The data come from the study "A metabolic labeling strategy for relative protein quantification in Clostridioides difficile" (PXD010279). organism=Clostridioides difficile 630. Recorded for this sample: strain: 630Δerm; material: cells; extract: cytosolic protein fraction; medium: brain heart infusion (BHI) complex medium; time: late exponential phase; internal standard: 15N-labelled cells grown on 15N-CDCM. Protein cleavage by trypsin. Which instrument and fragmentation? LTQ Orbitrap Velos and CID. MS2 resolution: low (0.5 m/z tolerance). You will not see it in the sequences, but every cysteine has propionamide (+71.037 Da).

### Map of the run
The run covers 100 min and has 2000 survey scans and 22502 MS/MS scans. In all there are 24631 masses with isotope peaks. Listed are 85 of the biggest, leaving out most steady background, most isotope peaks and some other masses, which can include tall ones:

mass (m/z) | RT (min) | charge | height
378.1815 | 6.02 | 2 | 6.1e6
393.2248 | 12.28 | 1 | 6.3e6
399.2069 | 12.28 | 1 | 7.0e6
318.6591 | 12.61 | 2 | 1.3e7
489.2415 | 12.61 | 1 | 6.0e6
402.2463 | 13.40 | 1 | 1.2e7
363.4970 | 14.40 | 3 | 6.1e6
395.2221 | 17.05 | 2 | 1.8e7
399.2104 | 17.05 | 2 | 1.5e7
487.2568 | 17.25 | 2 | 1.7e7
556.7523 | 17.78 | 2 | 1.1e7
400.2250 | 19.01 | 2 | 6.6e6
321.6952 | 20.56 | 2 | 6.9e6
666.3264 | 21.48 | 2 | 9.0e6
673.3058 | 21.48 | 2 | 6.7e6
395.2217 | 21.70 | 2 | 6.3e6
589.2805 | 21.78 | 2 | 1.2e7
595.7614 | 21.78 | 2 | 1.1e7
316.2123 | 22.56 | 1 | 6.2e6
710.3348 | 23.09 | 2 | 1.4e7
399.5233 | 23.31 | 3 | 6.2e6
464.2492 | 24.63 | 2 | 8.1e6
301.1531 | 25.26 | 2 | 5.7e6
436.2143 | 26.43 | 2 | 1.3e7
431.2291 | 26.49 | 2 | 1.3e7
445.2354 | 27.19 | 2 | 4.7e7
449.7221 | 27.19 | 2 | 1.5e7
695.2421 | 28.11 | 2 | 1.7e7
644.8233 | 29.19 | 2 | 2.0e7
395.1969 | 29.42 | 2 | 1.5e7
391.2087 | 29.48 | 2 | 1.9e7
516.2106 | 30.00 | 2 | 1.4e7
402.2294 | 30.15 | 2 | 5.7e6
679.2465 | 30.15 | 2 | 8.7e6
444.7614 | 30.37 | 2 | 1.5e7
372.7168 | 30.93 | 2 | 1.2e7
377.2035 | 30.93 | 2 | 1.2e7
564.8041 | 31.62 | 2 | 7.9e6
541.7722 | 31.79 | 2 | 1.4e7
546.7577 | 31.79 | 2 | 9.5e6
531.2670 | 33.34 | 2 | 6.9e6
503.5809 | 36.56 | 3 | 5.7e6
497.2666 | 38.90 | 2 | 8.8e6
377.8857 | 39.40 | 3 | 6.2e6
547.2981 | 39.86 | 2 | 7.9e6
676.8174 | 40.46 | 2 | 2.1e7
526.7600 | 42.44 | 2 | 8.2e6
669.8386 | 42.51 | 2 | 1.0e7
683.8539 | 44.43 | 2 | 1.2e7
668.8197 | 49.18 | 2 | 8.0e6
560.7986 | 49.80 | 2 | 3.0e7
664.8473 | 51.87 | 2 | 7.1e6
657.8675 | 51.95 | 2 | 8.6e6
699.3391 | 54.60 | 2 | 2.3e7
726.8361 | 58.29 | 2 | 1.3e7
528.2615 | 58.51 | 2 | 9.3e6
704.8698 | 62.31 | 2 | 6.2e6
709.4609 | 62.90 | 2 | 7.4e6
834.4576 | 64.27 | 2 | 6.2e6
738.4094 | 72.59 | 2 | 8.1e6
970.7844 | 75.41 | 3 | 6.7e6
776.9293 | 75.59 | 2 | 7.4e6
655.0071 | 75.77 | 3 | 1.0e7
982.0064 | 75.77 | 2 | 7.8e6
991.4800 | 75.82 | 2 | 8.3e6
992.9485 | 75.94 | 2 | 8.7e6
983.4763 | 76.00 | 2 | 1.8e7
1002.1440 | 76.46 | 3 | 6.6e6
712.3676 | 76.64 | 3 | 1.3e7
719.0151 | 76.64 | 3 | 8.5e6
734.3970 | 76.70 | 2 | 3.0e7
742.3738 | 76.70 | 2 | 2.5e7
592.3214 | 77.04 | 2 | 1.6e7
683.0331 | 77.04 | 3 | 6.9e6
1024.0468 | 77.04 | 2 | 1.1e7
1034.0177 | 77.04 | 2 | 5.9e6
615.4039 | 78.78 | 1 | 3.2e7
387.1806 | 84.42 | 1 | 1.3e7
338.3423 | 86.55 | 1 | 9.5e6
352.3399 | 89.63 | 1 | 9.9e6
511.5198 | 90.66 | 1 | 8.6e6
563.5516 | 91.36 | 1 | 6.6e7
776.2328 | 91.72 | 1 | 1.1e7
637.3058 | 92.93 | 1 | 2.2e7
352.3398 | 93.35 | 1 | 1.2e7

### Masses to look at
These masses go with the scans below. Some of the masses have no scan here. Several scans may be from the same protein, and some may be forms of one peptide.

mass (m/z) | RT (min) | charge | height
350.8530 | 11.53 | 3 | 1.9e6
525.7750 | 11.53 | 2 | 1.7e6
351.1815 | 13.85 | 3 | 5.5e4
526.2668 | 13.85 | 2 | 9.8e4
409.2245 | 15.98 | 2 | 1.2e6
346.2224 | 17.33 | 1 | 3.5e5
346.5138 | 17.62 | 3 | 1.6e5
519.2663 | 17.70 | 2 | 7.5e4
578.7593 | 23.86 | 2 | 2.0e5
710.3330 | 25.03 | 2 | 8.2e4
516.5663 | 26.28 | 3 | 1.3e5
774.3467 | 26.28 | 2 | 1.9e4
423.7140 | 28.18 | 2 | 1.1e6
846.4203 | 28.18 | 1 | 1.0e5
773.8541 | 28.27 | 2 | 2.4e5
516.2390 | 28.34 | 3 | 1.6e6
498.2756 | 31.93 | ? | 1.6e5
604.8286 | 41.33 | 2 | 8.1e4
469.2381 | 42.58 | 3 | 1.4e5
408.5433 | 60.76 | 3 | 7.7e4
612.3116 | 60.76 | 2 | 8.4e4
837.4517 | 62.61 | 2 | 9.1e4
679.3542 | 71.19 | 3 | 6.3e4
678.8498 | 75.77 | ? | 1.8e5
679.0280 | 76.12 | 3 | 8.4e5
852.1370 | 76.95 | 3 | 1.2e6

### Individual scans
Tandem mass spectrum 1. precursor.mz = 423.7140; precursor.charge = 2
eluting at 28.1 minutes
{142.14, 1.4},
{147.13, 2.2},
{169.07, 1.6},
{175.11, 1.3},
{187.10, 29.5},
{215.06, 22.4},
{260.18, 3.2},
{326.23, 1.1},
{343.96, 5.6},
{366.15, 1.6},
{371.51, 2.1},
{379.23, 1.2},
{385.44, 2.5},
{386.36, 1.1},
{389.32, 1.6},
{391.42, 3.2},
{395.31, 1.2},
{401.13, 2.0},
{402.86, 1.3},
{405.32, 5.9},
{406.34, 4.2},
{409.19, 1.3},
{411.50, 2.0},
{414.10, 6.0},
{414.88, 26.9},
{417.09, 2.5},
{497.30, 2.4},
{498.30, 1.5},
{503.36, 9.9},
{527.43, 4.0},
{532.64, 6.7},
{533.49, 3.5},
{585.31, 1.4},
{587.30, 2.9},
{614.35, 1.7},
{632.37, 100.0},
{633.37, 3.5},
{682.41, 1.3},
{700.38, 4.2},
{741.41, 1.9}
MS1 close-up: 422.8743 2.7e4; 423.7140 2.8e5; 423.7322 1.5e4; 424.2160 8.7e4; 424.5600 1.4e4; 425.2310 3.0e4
Labelled peaks:
m/z 147.13: y1
m/z 260.18: y2
m/z 389.32: y3
m/z 503.36: y4
m/z 632.37: y5
m/z 215.06: b2
m/z 587.30: b5
m/z 700.38: b6
m/z 187.10: a2
m/z 414.88: precursor-H2O++
m/z 633.37: y5 isotope
Hits:
* DVENELK (prob. 0.99)
From: Precursor of the S-layer proteins (slpA, Q183M8)

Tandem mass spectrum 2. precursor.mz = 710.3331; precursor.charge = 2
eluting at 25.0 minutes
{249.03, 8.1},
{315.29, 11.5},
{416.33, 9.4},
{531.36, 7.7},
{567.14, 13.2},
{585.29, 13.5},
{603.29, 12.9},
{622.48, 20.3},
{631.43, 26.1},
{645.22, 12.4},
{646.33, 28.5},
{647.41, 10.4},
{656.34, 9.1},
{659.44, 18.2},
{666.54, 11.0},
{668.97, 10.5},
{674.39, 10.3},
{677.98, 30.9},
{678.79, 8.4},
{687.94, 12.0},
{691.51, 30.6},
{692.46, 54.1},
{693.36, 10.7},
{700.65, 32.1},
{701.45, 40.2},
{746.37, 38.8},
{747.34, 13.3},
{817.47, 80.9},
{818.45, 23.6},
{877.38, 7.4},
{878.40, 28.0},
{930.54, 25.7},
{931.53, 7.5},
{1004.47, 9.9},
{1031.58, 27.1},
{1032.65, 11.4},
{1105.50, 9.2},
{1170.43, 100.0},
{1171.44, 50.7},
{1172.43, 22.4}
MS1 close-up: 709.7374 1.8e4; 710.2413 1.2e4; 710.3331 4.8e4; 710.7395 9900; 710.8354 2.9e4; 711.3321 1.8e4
Labelled peaks:
m/z 315.29: y3
m/z 416.33: y4
m/z 531.36: y5
m/z 659.44: y6
m/z 746.37: y7
m/z 817.47: y8
m/z 930.54: y9
m/z 1031.58: y10
m/z 631.43: y12++
m/z 603.29: b6
m/z 674.39: b7
m/z 1004.47: b10
m/z 1105.50: b11
m/z 622.48: y12-H2O++
m/z 585.29: b6-H2O
m/z 656.34: b7-H2O
m/z 646.33: a7
m/z 701.45: precursor-H2O++
m/z 747.34: y7 isotope
m/z 818.45: y8 isotope
m/z 931.53: y9 isotope
m/z 1032.65: y10 isotope
Hits:
* SAN[Deamidated]DTIASQDTPAK (prob. 0.95)
From: Precursor of the S-layer proteins (slpA, Q183M8)

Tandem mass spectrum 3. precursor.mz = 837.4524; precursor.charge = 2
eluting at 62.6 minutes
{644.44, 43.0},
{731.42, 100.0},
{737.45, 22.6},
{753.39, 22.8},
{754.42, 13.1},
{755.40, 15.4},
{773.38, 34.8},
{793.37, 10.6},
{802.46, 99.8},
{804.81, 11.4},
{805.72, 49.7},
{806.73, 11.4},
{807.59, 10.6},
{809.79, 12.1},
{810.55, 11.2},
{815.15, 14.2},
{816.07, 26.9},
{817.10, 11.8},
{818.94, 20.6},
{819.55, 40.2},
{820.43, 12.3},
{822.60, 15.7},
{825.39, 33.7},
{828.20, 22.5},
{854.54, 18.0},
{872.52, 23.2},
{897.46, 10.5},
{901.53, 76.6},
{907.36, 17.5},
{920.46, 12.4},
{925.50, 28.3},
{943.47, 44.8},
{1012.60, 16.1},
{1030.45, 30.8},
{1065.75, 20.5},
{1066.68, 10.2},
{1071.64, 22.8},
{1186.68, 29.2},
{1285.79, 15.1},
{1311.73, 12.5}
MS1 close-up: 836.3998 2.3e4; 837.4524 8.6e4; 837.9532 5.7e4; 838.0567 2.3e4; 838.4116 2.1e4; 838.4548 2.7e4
Labelled peaks:
m/z 644.44: y6
m/z 731.42: y7
m/z 802.46: y8
m/z 901.53: y9
m/z 1071.64: y11
m/z 1186.68: y12
m/z 1285.79: y13
m/z 773.38: b8
m/z 872.52: b9
m/z 943.47: b10
m/z 1030.45: b11
m/z 1311.73: b14
m/z 755.40: b8-H2O
m/z 854.54: b9-H2O
m/z 925.50: b10-H2O
m/z 1012.60: b11-H2O
Hits:
* STSIVDGLVASPLASEK (prob. 0.99)
From: Precursor of the S-layer proteins (slpA, Q183M8)

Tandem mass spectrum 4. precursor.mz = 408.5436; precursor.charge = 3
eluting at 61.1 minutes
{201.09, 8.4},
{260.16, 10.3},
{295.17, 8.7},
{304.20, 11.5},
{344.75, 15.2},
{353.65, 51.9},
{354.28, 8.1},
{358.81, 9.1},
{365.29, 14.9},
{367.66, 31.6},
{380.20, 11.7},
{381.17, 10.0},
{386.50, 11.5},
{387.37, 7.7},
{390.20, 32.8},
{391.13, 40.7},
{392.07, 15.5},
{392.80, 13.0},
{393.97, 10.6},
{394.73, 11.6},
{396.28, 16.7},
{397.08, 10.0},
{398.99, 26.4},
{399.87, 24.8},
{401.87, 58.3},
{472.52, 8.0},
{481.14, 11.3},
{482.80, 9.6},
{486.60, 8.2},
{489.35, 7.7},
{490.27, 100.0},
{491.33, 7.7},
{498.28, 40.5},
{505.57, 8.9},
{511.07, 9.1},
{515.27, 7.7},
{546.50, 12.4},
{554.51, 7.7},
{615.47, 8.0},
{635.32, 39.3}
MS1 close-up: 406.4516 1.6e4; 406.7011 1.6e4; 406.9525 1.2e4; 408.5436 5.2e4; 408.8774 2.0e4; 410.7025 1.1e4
Labelled peaks:
m/z 260.16: y2
m/z 490.27: y4
m/z 295.17: y5++
m/z 498.28: y8++
m/z 635.32: b5
m/z 367.66: b6++
m/z 482.80: b8++
m/z 489.35: y8-H2O++
m/z 358.81: b6-H2O++
m/z 201.09: a2
m/z 491.33: y4 isotope
Hits:
* DLKDYVDDLK (prob. 0.99)
From: Precursor of the S-layer proteins (slpA, Q183M8)

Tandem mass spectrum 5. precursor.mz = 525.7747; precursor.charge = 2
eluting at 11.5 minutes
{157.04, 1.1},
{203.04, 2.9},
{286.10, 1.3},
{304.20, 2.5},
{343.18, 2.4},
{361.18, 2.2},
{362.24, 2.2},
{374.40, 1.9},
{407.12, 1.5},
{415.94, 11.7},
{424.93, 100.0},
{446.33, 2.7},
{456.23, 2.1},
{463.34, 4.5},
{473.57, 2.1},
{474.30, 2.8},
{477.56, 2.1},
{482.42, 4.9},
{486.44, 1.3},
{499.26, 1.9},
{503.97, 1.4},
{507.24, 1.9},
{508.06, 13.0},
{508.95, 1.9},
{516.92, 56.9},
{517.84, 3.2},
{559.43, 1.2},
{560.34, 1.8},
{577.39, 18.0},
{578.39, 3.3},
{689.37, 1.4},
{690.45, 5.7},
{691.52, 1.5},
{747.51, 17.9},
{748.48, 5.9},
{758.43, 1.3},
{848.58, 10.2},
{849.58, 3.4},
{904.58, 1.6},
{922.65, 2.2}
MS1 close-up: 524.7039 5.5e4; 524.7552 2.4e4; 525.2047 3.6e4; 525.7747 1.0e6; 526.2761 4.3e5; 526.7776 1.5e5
Labelled peaks:
m/z 362.24: y3
m/z 463.34: y4
m/z 577.39: y5
m/z 690.45: y6
m/z 747.51: y7
m/z 848.58: y8
m/z 424.93: y8++
m/z 482.42: y9++
m/z 203.04: b2
m/z 304.20: b3
m/z 361.18: b4
m/z 474.30: b5
m/z 689.37: b7
m/z 415.94: y8-H2O++
m/z 343.18: b4-H2O
m/z 456.23: b5-H2O
m/z 758.43: b8-H2O
m/z 516.92: precursor-H2O++
m/z 578.39: y5 isotope
m/z 691.52: y6 isotope
m/z 849.58: y8 isotope
Hits:
* SDTGINTSKK (prob. 0.99)
From: Precursor of the S-layer proteins (slpA, Q183M8)

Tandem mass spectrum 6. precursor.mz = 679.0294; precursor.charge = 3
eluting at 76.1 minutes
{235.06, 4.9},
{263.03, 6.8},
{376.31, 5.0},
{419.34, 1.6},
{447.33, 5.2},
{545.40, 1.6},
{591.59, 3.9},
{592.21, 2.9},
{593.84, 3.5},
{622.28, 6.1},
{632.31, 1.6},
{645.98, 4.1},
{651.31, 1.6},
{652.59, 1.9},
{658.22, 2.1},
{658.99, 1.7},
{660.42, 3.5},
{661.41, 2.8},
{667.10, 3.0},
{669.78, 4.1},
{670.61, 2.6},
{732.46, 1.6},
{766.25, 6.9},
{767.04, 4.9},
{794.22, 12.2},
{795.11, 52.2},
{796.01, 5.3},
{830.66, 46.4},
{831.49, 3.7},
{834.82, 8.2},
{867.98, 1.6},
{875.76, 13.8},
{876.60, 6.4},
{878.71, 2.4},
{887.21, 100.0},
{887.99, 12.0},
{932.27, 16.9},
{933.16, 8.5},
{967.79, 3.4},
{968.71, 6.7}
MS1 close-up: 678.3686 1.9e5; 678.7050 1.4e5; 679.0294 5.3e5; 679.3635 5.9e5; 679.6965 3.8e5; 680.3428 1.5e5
Labelled peaks:
m/z 795.11: y15++
m/z 830.66: y16++
m/z 887.21: y17++
m/z 968.71: y18++
m/z 263.03: b2
m/z 376.31: b3
m/z 447.33: b4
m/z 660.42: b7
m/z 235.06: a2
Hits:
* VYLAGGVNSISKDVENELK (prob. 0.99)
From: Precursor of the S-layer proteins (slpA, Q183M8)

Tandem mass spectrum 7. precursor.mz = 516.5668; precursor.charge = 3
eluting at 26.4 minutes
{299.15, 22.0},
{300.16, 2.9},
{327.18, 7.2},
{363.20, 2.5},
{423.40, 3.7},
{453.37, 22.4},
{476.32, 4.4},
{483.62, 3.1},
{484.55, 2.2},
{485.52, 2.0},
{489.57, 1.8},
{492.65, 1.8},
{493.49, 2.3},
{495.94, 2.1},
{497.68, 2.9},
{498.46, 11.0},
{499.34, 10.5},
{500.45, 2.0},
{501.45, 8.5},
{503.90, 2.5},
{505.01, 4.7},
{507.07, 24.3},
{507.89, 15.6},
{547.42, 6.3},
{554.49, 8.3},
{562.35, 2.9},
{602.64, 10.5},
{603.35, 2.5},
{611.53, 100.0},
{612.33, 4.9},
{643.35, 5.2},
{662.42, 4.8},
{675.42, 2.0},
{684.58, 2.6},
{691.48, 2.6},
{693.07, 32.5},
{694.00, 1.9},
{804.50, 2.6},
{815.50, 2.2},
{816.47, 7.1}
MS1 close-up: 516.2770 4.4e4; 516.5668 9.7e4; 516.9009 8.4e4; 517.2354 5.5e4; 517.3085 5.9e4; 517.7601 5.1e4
Labelled peaks:
m/z 363.20: y3
m/z 476.32: y4
m/z 547.42: y5
m/z 662.42: y6
m/z 453.37: y8++
m/z 554.49: y10++
m/z 611.53: y11++
m/z 693.07: y12++
m/z 327.18: b2
m/z 643.35: b5
m/z 501.45: b8++
m/z 299.15: a2
Hits:
* YYNSDDKN[Deamidated]AITDK (prob. 0.98)
From: Precursor of the S-layer proteins (slpA, Q183M8)

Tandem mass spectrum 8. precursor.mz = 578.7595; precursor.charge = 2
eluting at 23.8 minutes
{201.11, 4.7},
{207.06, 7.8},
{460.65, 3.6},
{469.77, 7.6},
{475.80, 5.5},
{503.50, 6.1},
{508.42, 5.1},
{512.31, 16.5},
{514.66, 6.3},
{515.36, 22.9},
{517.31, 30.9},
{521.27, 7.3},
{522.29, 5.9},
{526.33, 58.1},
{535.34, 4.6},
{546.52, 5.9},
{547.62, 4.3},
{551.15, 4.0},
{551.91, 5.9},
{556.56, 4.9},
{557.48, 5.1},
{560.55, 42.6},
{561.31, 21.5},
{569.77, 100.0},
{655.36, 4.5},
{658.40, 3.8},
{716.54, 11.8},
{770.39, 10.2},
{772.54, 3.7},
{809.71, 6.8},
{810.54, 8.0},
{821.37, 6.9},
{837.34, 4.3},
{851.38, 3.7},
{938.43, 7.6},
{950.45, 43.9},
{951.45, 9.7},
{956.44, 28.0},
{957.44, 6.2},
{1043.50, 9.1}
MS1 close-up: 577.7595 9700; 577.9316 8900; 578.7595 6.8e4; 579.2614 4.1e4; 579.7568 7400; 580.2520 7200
Labelled peaks:
m/z 207.06: y2
m/z 655.36: y5
m/z 770.39: y6
m/z 956.44: y8
m/z 1043.50: y9
m/z 201.11: b2
m/z 658.40: b6
m/z 821.37: b7
m/z 950.45: b8
m/z 526.33: b9++
m/z 938.43: y8-H2O
m/z 469.77: y8-H2O++
m/z 517.31: b9-H2O++
m/z 569.77: precursor-H2O++
m/z 951.45: b8 isotope
m/z 957.44: y8 isotope
Hits:
* LSGEDRYETS (prob. 0.99)
From: Precursor of the S-layer proteins (slpA, Q183M8)

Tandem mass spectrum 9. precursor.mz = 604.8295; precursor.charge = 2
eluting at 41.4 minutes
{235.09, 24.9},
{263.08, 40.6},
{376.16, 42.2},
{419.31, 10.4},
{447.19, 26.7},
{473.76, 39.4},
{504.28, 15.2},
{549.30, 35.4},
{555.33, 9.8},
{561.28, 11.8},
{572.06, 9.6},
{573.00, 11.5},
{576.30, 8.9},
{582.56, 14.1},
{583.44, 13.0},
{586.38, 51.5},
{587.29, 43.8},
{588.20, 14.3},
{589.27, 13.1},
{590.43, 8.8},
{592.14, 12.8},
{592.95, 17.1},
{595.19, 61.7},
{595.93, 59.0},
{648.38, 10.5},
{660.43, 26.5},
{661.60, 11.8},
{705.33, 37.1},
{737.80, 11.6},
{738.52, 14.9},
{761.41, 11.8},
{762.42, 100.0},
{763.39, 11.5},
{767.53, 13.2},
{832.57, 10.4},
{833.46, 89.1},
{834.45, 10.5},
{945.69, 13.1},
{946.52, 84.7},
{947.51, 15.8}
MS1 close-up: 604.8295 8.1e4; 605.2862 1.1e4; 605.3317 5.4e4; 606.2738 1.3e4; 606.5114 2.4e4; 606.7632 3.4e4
Compared with scan 6, the neutral mass is about 826.42 Da lighter. The peaks in common include scan 6's b2, b3, b4 and b7. Shifted by that mass, divided by the ion's charge: scan 6's y17++ to 473.76 (y10++ here), y18++ to 555.33 (y11++ here).
Labelled peaks:
m/z 549.30: y5
m/z 648.38: y6
m/z 705.33: y7
m/z 762.42: y8
m/z 833.46: y9
m/z 946.52: y10
m/z 473.76: y10++
m/z 555.33: y11++
m/z 263.08: b2
m/z 376.16: b3
m/z 447.19: b4
m/z 504.28: b5
m/z 561.28: b6
m/z 660.43: b7
m/z 235.09: a2
m/z 419.31: a4
m/z 595.93: precursor-H2O++
m/z 661.60: b7 isotope
m/z 763.39: y8 isotope
m/z 834.45: y9 isotope
m/z 947.51: y10 isotope
Hits:
* VYLAGGVN[Deamidated]SISK (prob. 0.85)
From: Precursor of the S-layer proteins (slpA, Q183M8)

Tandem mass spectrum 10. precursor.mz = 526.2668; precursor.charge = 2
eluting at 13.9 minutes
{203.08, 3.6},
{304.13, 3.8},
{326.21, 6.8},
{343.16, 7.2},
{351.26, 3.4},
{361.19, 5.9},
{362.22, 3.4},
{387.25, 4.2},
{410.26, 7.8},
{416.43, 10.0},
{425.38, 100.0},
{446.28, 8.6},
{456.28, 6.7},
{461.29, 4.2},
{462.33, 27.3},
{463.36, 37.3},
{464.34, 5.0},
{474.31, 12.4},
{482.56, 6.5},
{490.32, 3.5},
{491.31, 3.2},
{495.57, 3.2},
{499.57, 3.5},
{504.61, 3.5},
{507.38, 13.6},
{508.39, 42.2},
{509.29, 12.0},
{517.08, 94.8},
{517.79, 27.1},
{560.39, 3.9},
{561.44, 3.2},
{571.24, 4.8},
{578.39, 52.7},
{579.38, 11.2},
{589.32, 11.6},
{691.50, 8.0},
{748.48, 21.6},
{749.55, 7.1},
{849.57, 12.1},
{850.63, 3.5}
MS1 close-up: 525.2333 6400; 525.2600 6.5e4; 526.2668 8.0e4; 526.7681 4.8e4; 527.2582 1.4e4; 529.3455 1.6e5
Against scan 5, this peptide measures about 0.98 Da heavier. The peaks in common include that scan's b2, b3, b4, b5, y4 and y8++.
Labelled peaks:
m/z 463.36: y4
m/z 578.39: y5
m/z 691.50: y6
m/z 748.48: y7
m/z 849.57: y8
m/z 425.38: y8++
m/z 203.08: b2
m/z 304.13: b3
m/z 361.19: b4
m/z 474.31: b5
m/z 589.32: b6
m/z 560.39: y5-H2O
m/z 416.43: y8-H2O++
m/z 343.16: b4-H2O
m/z 456.28: b5-H2O
m/z 571.24: b6-H2O
m/z 446.28: y4-NH3 or a5
m/z 517.08: precursor-H2O++
m/z 464.34: y4 isotope
m/z 579.38: y5 isotope
m/z 749.55: y7 isotope
m/z 850.63: y8 isotope
Hits:
* SDTGIN[Deamidated]TSKK (prob. 0.99)
From: Precursor of the S-layer proteins (slpA, Q183M8)

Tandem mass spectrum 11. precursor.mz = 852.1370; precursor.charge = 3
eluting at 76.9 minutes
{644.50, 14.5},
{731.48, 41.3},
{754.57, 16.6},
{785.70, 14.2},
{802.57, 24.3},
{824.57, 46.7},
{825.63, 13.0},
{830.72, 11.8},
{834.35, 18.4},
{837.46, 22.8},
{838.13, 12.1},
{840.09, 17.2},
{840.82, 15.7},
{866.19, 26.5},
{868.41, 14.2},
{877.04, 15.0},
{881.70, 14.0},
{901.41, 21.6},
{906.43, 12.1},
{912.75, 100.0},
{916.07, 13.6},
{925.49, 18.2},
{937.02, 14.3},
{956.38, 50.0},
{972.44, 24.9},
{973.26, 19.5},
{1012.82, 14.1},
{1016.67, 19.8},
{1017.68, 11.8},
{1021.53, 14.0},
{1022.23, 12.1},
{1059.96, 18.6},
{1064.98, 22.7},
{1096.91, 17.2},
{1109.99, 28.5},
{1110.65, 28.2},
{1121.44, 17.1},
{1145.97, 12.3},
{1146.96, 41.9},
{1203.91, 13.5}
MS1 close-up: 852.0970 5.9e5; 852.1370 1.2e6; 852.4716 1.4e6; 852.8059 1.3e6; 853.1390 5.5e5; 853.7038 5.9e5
Relative to scan 3, this peptide measures about 880.50 Da heavier. Shared peaks include that scan's y6, y7, y8 and y9.
Labelled peaks:
m/z 644.50: y6
m/z 731.48: y7
m/z 802.57: y8
m/z 901.41: y9
m/z 837.46: y17++
m/z 866.19: y18++
m/z 972.44: y20++
m/z 1021.53: y21++
m/z 824.57: b8
m/z 881.70: b9
m/z 877.04: b18++
m/z 912.75: b19++
m/z 956.38: b20++
m/z 1096.91: b23++
m/z 825.63: b8 isotope
Hits:
* AVNDIVLVGSTSIVDGLVASPLASEK (prob. 0.90)
From: Precursor of the S-layer proteins (slpA, Q183M8)

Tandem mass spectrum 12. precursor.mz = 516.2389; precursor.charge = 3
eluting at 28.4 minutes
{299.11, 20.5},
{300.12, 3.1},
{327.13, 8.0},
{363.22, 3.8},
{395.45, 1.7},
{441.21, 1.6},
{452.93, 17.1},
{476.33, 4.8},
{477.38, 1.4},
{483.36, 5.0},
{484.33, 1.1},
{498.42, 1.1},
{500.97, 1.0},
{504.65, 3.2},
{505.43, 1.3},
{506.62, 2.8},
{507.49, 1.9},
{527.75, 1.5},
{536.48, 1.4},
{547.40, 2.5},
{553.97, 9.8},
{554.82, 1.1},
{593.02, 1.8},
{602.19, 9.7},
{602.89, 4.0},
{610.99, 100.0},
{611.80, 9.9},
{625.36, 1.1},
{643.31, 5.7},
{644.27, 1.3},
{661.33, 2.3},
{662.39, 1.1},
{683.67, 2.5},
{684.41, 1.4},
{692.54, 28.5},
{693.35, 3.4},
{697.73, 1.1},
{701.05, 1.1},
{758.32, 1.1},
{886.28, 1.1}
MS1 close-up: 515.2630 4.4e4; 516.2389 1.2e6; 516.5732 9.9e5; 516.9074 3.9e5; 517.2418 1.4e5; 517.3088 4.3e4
Against scan 7, this peptide measures about 0.98 Da lighter. The peaks in common include scan 7's b2, y3, y4, y5 and y8++.
Labelled peaks:
m/z 363.22: y3
m/z 476.33: y4
m/z 547.40: y5
m/z 661.33: y6
m/z 452.93: y8++
m/z 553.97: y10++
m/z 610.99: y11++
m/z 692.54: y12++
m/z 327.13: b2
m/z 758.32: b6
m/z 299.11: a2
m/z 602.19: y11-H2O++ or y11-NH3++
m/z 477.38: y4 isotope
m/z 662.39: y6 isotope
Hits:
* YYNSDDKNAITDK (prob. 0.99)
From: Precursor of the S-layer proteins (slpA, Q183M8)

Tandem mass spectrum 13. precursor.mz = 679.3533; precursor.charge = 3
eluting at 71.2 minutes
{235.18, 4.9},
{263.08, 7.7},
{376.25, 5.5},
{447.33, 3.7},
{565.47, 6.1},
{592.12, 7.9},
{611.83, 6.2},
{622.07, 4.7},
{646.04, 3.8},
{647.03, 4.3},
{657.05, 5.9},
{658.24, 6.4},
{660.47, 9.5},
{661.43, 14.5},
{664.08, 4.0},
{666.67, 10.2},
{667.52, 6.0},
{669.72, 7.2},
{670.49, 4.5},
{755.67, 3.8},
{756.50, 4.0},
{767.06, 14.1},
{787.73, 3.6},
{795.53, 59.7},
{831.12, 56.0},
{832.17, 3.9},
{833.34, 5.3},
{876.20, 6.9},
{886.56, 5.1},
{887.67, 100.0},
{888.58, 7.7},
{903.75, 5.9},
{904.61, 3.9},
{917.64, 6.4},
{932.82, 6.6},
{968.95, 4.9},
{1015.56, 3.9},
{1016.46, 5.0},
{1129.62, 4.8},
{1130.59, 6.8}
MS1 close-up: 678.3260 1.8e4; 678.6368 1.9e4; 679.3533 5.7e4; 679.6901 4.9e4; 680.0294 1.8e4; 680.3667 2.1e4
Compared with scan 6, the neutral mass is about 0.97 Da heavier. The peaks in common include scan 6's b2, b3, b4, b7, y15++, y16++, y17++ and y18++.
Labelled peaks:
m/z 795.53: y15++
m/z 831.12: y16++
m/z 887.67: y17++
m/z 968.95: y18++
m/z 263.08: b2
m/z 376.25: b3
m/z 447.33: b4
m/z 660.47: b7
m/z 756.50: b8-H2O
m/z 235.18: a2
m/z 767.06: y14++ or b15++
Hits:
* VYLAGGVNSISKDVEN[Deamidated]ELK (prob. 0.50)
* VYLAGGVN[Deamidated]SISKDVENELK (prob. 0.25)
The site of the modification is ambiguous.
From: Precursor of the S-layer proteins (slpA, Q183M8), if the peptide is right

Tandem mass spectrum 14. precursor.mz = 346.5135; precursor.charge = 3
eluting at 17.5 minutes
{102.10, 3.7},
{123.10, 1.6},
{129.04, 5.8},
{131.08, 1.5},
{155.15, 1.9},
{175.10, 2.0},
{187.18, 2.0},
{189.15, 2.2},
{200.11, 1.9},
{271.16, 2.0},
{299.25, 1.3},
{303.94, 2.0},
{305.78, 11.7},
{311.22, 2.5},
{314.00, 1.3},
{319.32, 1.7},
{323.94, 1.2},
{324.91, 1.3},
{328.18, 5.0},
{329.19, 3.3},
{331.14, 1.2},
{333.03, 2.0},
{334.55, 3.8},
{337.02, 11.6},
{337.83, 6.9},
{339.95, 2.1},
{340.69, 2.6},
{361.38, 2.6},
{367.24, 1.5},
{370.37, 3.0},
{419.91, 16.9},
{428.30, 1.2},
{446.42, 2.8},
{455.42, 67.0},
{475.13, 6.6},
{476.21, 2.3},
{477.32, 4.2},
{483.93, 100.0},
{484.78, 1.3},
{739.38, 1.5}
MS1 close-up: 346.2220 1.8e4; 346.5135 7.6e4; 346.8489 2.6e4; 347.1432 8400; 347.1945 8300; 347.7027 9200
Labelled peaks:
m/z 305.78: y5++
m/z 370.37: y6++
m/z 419.91: y7++
m/z 455.42: y8++
m/z 483.93: y9++
m/z 129.04: b2
m/z 187.18: y2-NH3
m/z 477.32: y4-H2O
m/z 361.38: y6-H2O++
m/z 340.69: precursor-H2O+++
Hits:
* AGAVEDKYGK (prob. 0.99)
From: Precursor of the S-layer proteins (slpA, Q183M8)

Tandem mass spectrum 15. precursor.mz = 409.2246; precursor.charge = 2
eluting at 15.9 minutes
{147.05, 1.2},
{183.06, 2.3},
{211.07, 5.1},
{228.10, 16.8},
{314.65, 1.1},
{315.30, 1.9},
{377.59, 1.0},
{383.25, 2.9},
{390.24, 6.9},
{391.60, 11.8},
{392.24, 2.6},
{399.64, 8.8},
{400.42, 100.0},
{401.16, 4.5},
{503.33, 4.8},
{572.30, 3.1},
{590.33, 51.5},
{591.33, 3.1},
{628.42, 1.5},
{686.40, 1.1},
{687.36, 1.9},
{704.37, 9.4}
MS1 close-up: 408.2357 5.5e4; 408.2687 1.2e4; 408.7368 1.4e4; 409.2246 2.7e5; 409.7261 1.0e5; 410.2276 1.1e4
Labelled peaks:
m/z 147.05: y1
m/z 390.24: y3
m/z 503.33: y4
m/z 590.33: y5
m/z 704.37: y6
m/z 228.10: b2
m/z 572.30: y5-H2O
m/z 686.40: y6-H2O
m/z 687.36: y6-NH3
m/z 211.07: b2-NH3
m/z 400.42: precursor-H2O++
m/z 591.33: y5 isotope
Hits:
* LNSLNEK (prob. 0.98)
From: Precursor of the S-layer proteins (slpA, Q183M8)

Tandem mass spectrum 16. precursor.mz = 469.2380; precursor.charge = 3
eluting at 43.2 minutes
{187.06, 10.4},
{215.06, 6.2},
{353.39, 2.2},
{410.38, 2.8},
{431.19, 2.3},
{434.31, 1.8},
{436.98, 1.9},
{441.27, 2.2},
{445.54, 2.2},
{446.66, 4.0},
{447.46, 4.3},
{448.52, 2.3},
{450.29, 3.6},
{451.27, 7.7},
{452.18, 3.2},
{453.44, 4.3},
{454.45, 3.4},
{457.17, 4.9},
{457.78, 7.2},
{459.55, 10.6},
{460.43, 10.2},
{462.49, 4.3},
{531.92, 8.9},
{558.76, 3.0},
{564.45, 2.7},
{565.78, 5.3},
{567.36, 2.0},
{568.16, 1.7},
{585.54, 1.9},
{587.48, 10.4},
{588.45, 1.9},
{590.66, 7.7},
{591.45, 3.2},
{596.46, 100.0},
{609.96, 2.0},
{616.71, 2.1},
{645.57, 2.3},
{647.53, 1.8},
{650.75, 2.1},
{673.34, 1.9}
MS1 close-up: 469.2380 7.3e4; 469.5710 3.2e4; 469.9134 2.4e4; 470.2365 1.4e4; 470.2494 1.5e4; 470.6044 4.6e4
Labelled peaks:
m/z 410.38: y7++
m/z 531.92: y9++
m/z 596.46: y10++
m/z 215.06: b2
m/z 187.06: a2
m/z 587.48: y10-H2O++ or b5
Hits:
* DVENELKNM[Oxidation]GLK (prob. 0.95)
From: Precursor of the S-layer proteins (slpA, Q183M8)

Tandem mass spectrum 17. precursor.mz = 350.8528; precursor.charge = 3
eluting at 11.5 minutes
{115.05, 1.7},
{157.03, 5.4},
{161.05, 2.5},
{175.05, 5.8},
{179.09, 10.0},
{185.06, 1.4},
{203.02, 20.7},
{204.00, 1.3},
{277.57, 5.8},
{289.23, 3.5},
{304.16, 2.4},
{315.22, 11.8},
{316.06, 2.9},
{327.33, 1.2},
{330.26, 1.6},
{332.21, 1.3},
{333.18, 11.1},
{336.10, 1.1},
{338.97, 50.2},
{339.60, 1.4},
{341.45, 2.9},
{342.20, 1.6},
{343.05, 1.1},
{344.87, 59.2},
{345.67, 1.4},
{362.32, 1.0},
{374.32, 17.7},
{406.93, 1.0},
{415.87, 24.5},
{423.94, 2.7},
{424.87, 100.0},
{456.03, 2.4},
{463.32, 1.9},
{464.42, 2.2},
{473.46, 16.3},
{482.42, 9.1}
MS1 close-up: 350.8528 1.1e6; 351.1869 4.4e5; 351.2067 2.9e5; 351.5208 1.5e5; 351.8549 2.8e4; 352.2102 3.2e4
The same neutral mass as scan 5, in a different charge state and at about the same time. Shared peaks include that scan's b2, b3, y8++ and y9++.
Labelled peaks:
m/z 289.23: y5++
m/z 374.32: y7++
m/z 424.87: y8++
m/z 482.42: y9++
m/z 203.02: b2
m/z 304.16: b3
m/z 415.87: y8-H2O++
m/z 473.46: y9-H2O++
m/z 175.05: a2
m/z 333.18: a4
Hits:
* SDTGINTSKK (prob. 0.99)
From: Precursor of the S-layer proteins (slpA, Q183M8)

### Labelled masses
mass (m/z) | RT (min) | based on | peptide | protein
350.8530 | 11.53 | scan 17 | SDTGINTSKK | slpA
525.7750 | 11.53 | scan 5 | SDTGINTSKK | slpA
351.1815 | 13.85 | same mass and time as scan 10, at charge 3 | SDTGIN[Deamidated]TSKK | slpA
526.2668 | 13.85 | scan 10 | SDTGIN[Deamidated]TSKK | slpA
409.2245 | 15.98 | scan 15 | LNSLNEK | slpA
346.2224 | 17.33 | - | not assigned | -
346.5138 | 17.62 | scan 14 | AGAVEDKYGK | slpA
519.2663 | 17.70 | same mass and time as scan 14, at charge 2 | AGAVEDKYGK | slpA
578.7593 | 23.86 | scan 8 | LSGEDRYETS | slpA
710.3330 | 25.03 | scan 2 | SAN[Deamidated]DTIASQDTPAK | slpA
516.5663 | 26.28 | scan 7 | YYNSDDKN[Deamidated]AITDK | slpA
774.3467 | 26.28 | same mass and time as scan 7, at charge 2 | YYNSDDKN[Deamidated]AITDK | slpA
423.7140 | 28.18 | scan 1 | DVENELK | slpA
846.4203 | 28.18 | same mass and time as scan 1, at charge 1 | DVENELK | slpA
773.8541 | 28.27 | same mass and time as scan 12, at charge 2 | YYNSDDKNAITDK | slpA
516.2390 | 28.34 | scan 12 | YYNSDDKNAITDK | slpA
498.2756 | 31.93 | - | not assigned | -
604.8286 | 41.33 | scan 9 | VYLAGGVN[Deamidated]SISK | slpA
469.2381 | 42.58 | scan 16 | DVENELKNM[Oxidation]GLK | slpA
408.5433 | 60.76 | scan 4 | DLKDYVDDLK | slpA
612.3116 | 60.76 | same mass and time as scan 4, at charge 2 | DLKDYVDDLK | slpA
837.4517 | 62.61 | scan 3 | STSIVDGLVASPLASEK | slpA
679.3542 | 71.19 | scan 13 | VYLAGGVNSISKDVEN[Deamidated]ELK (uncertain) | slpA, if the peptide is right
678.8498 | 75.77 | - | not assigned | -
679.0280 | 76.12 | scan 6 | VYLAGGVNSISKDVENELK | slpA
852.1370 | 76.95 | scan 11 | AVNDIVLVGSTSIVDGLVASPLASEK | slpA

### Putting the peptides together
- Scans 1, 2, 3, 4, 5, 6, 7, 8, 9, 10, 11, 12, 14, 15, 16 and 17: 13 peptides of Precursor of the S-layer proteins (slpA, Q183M8). These scans cover residues 131-137, 194-203, 345-358, 368-377, 405-443, 471-504 and 508-517 of its 719 residues. Scan 13 may belong here too.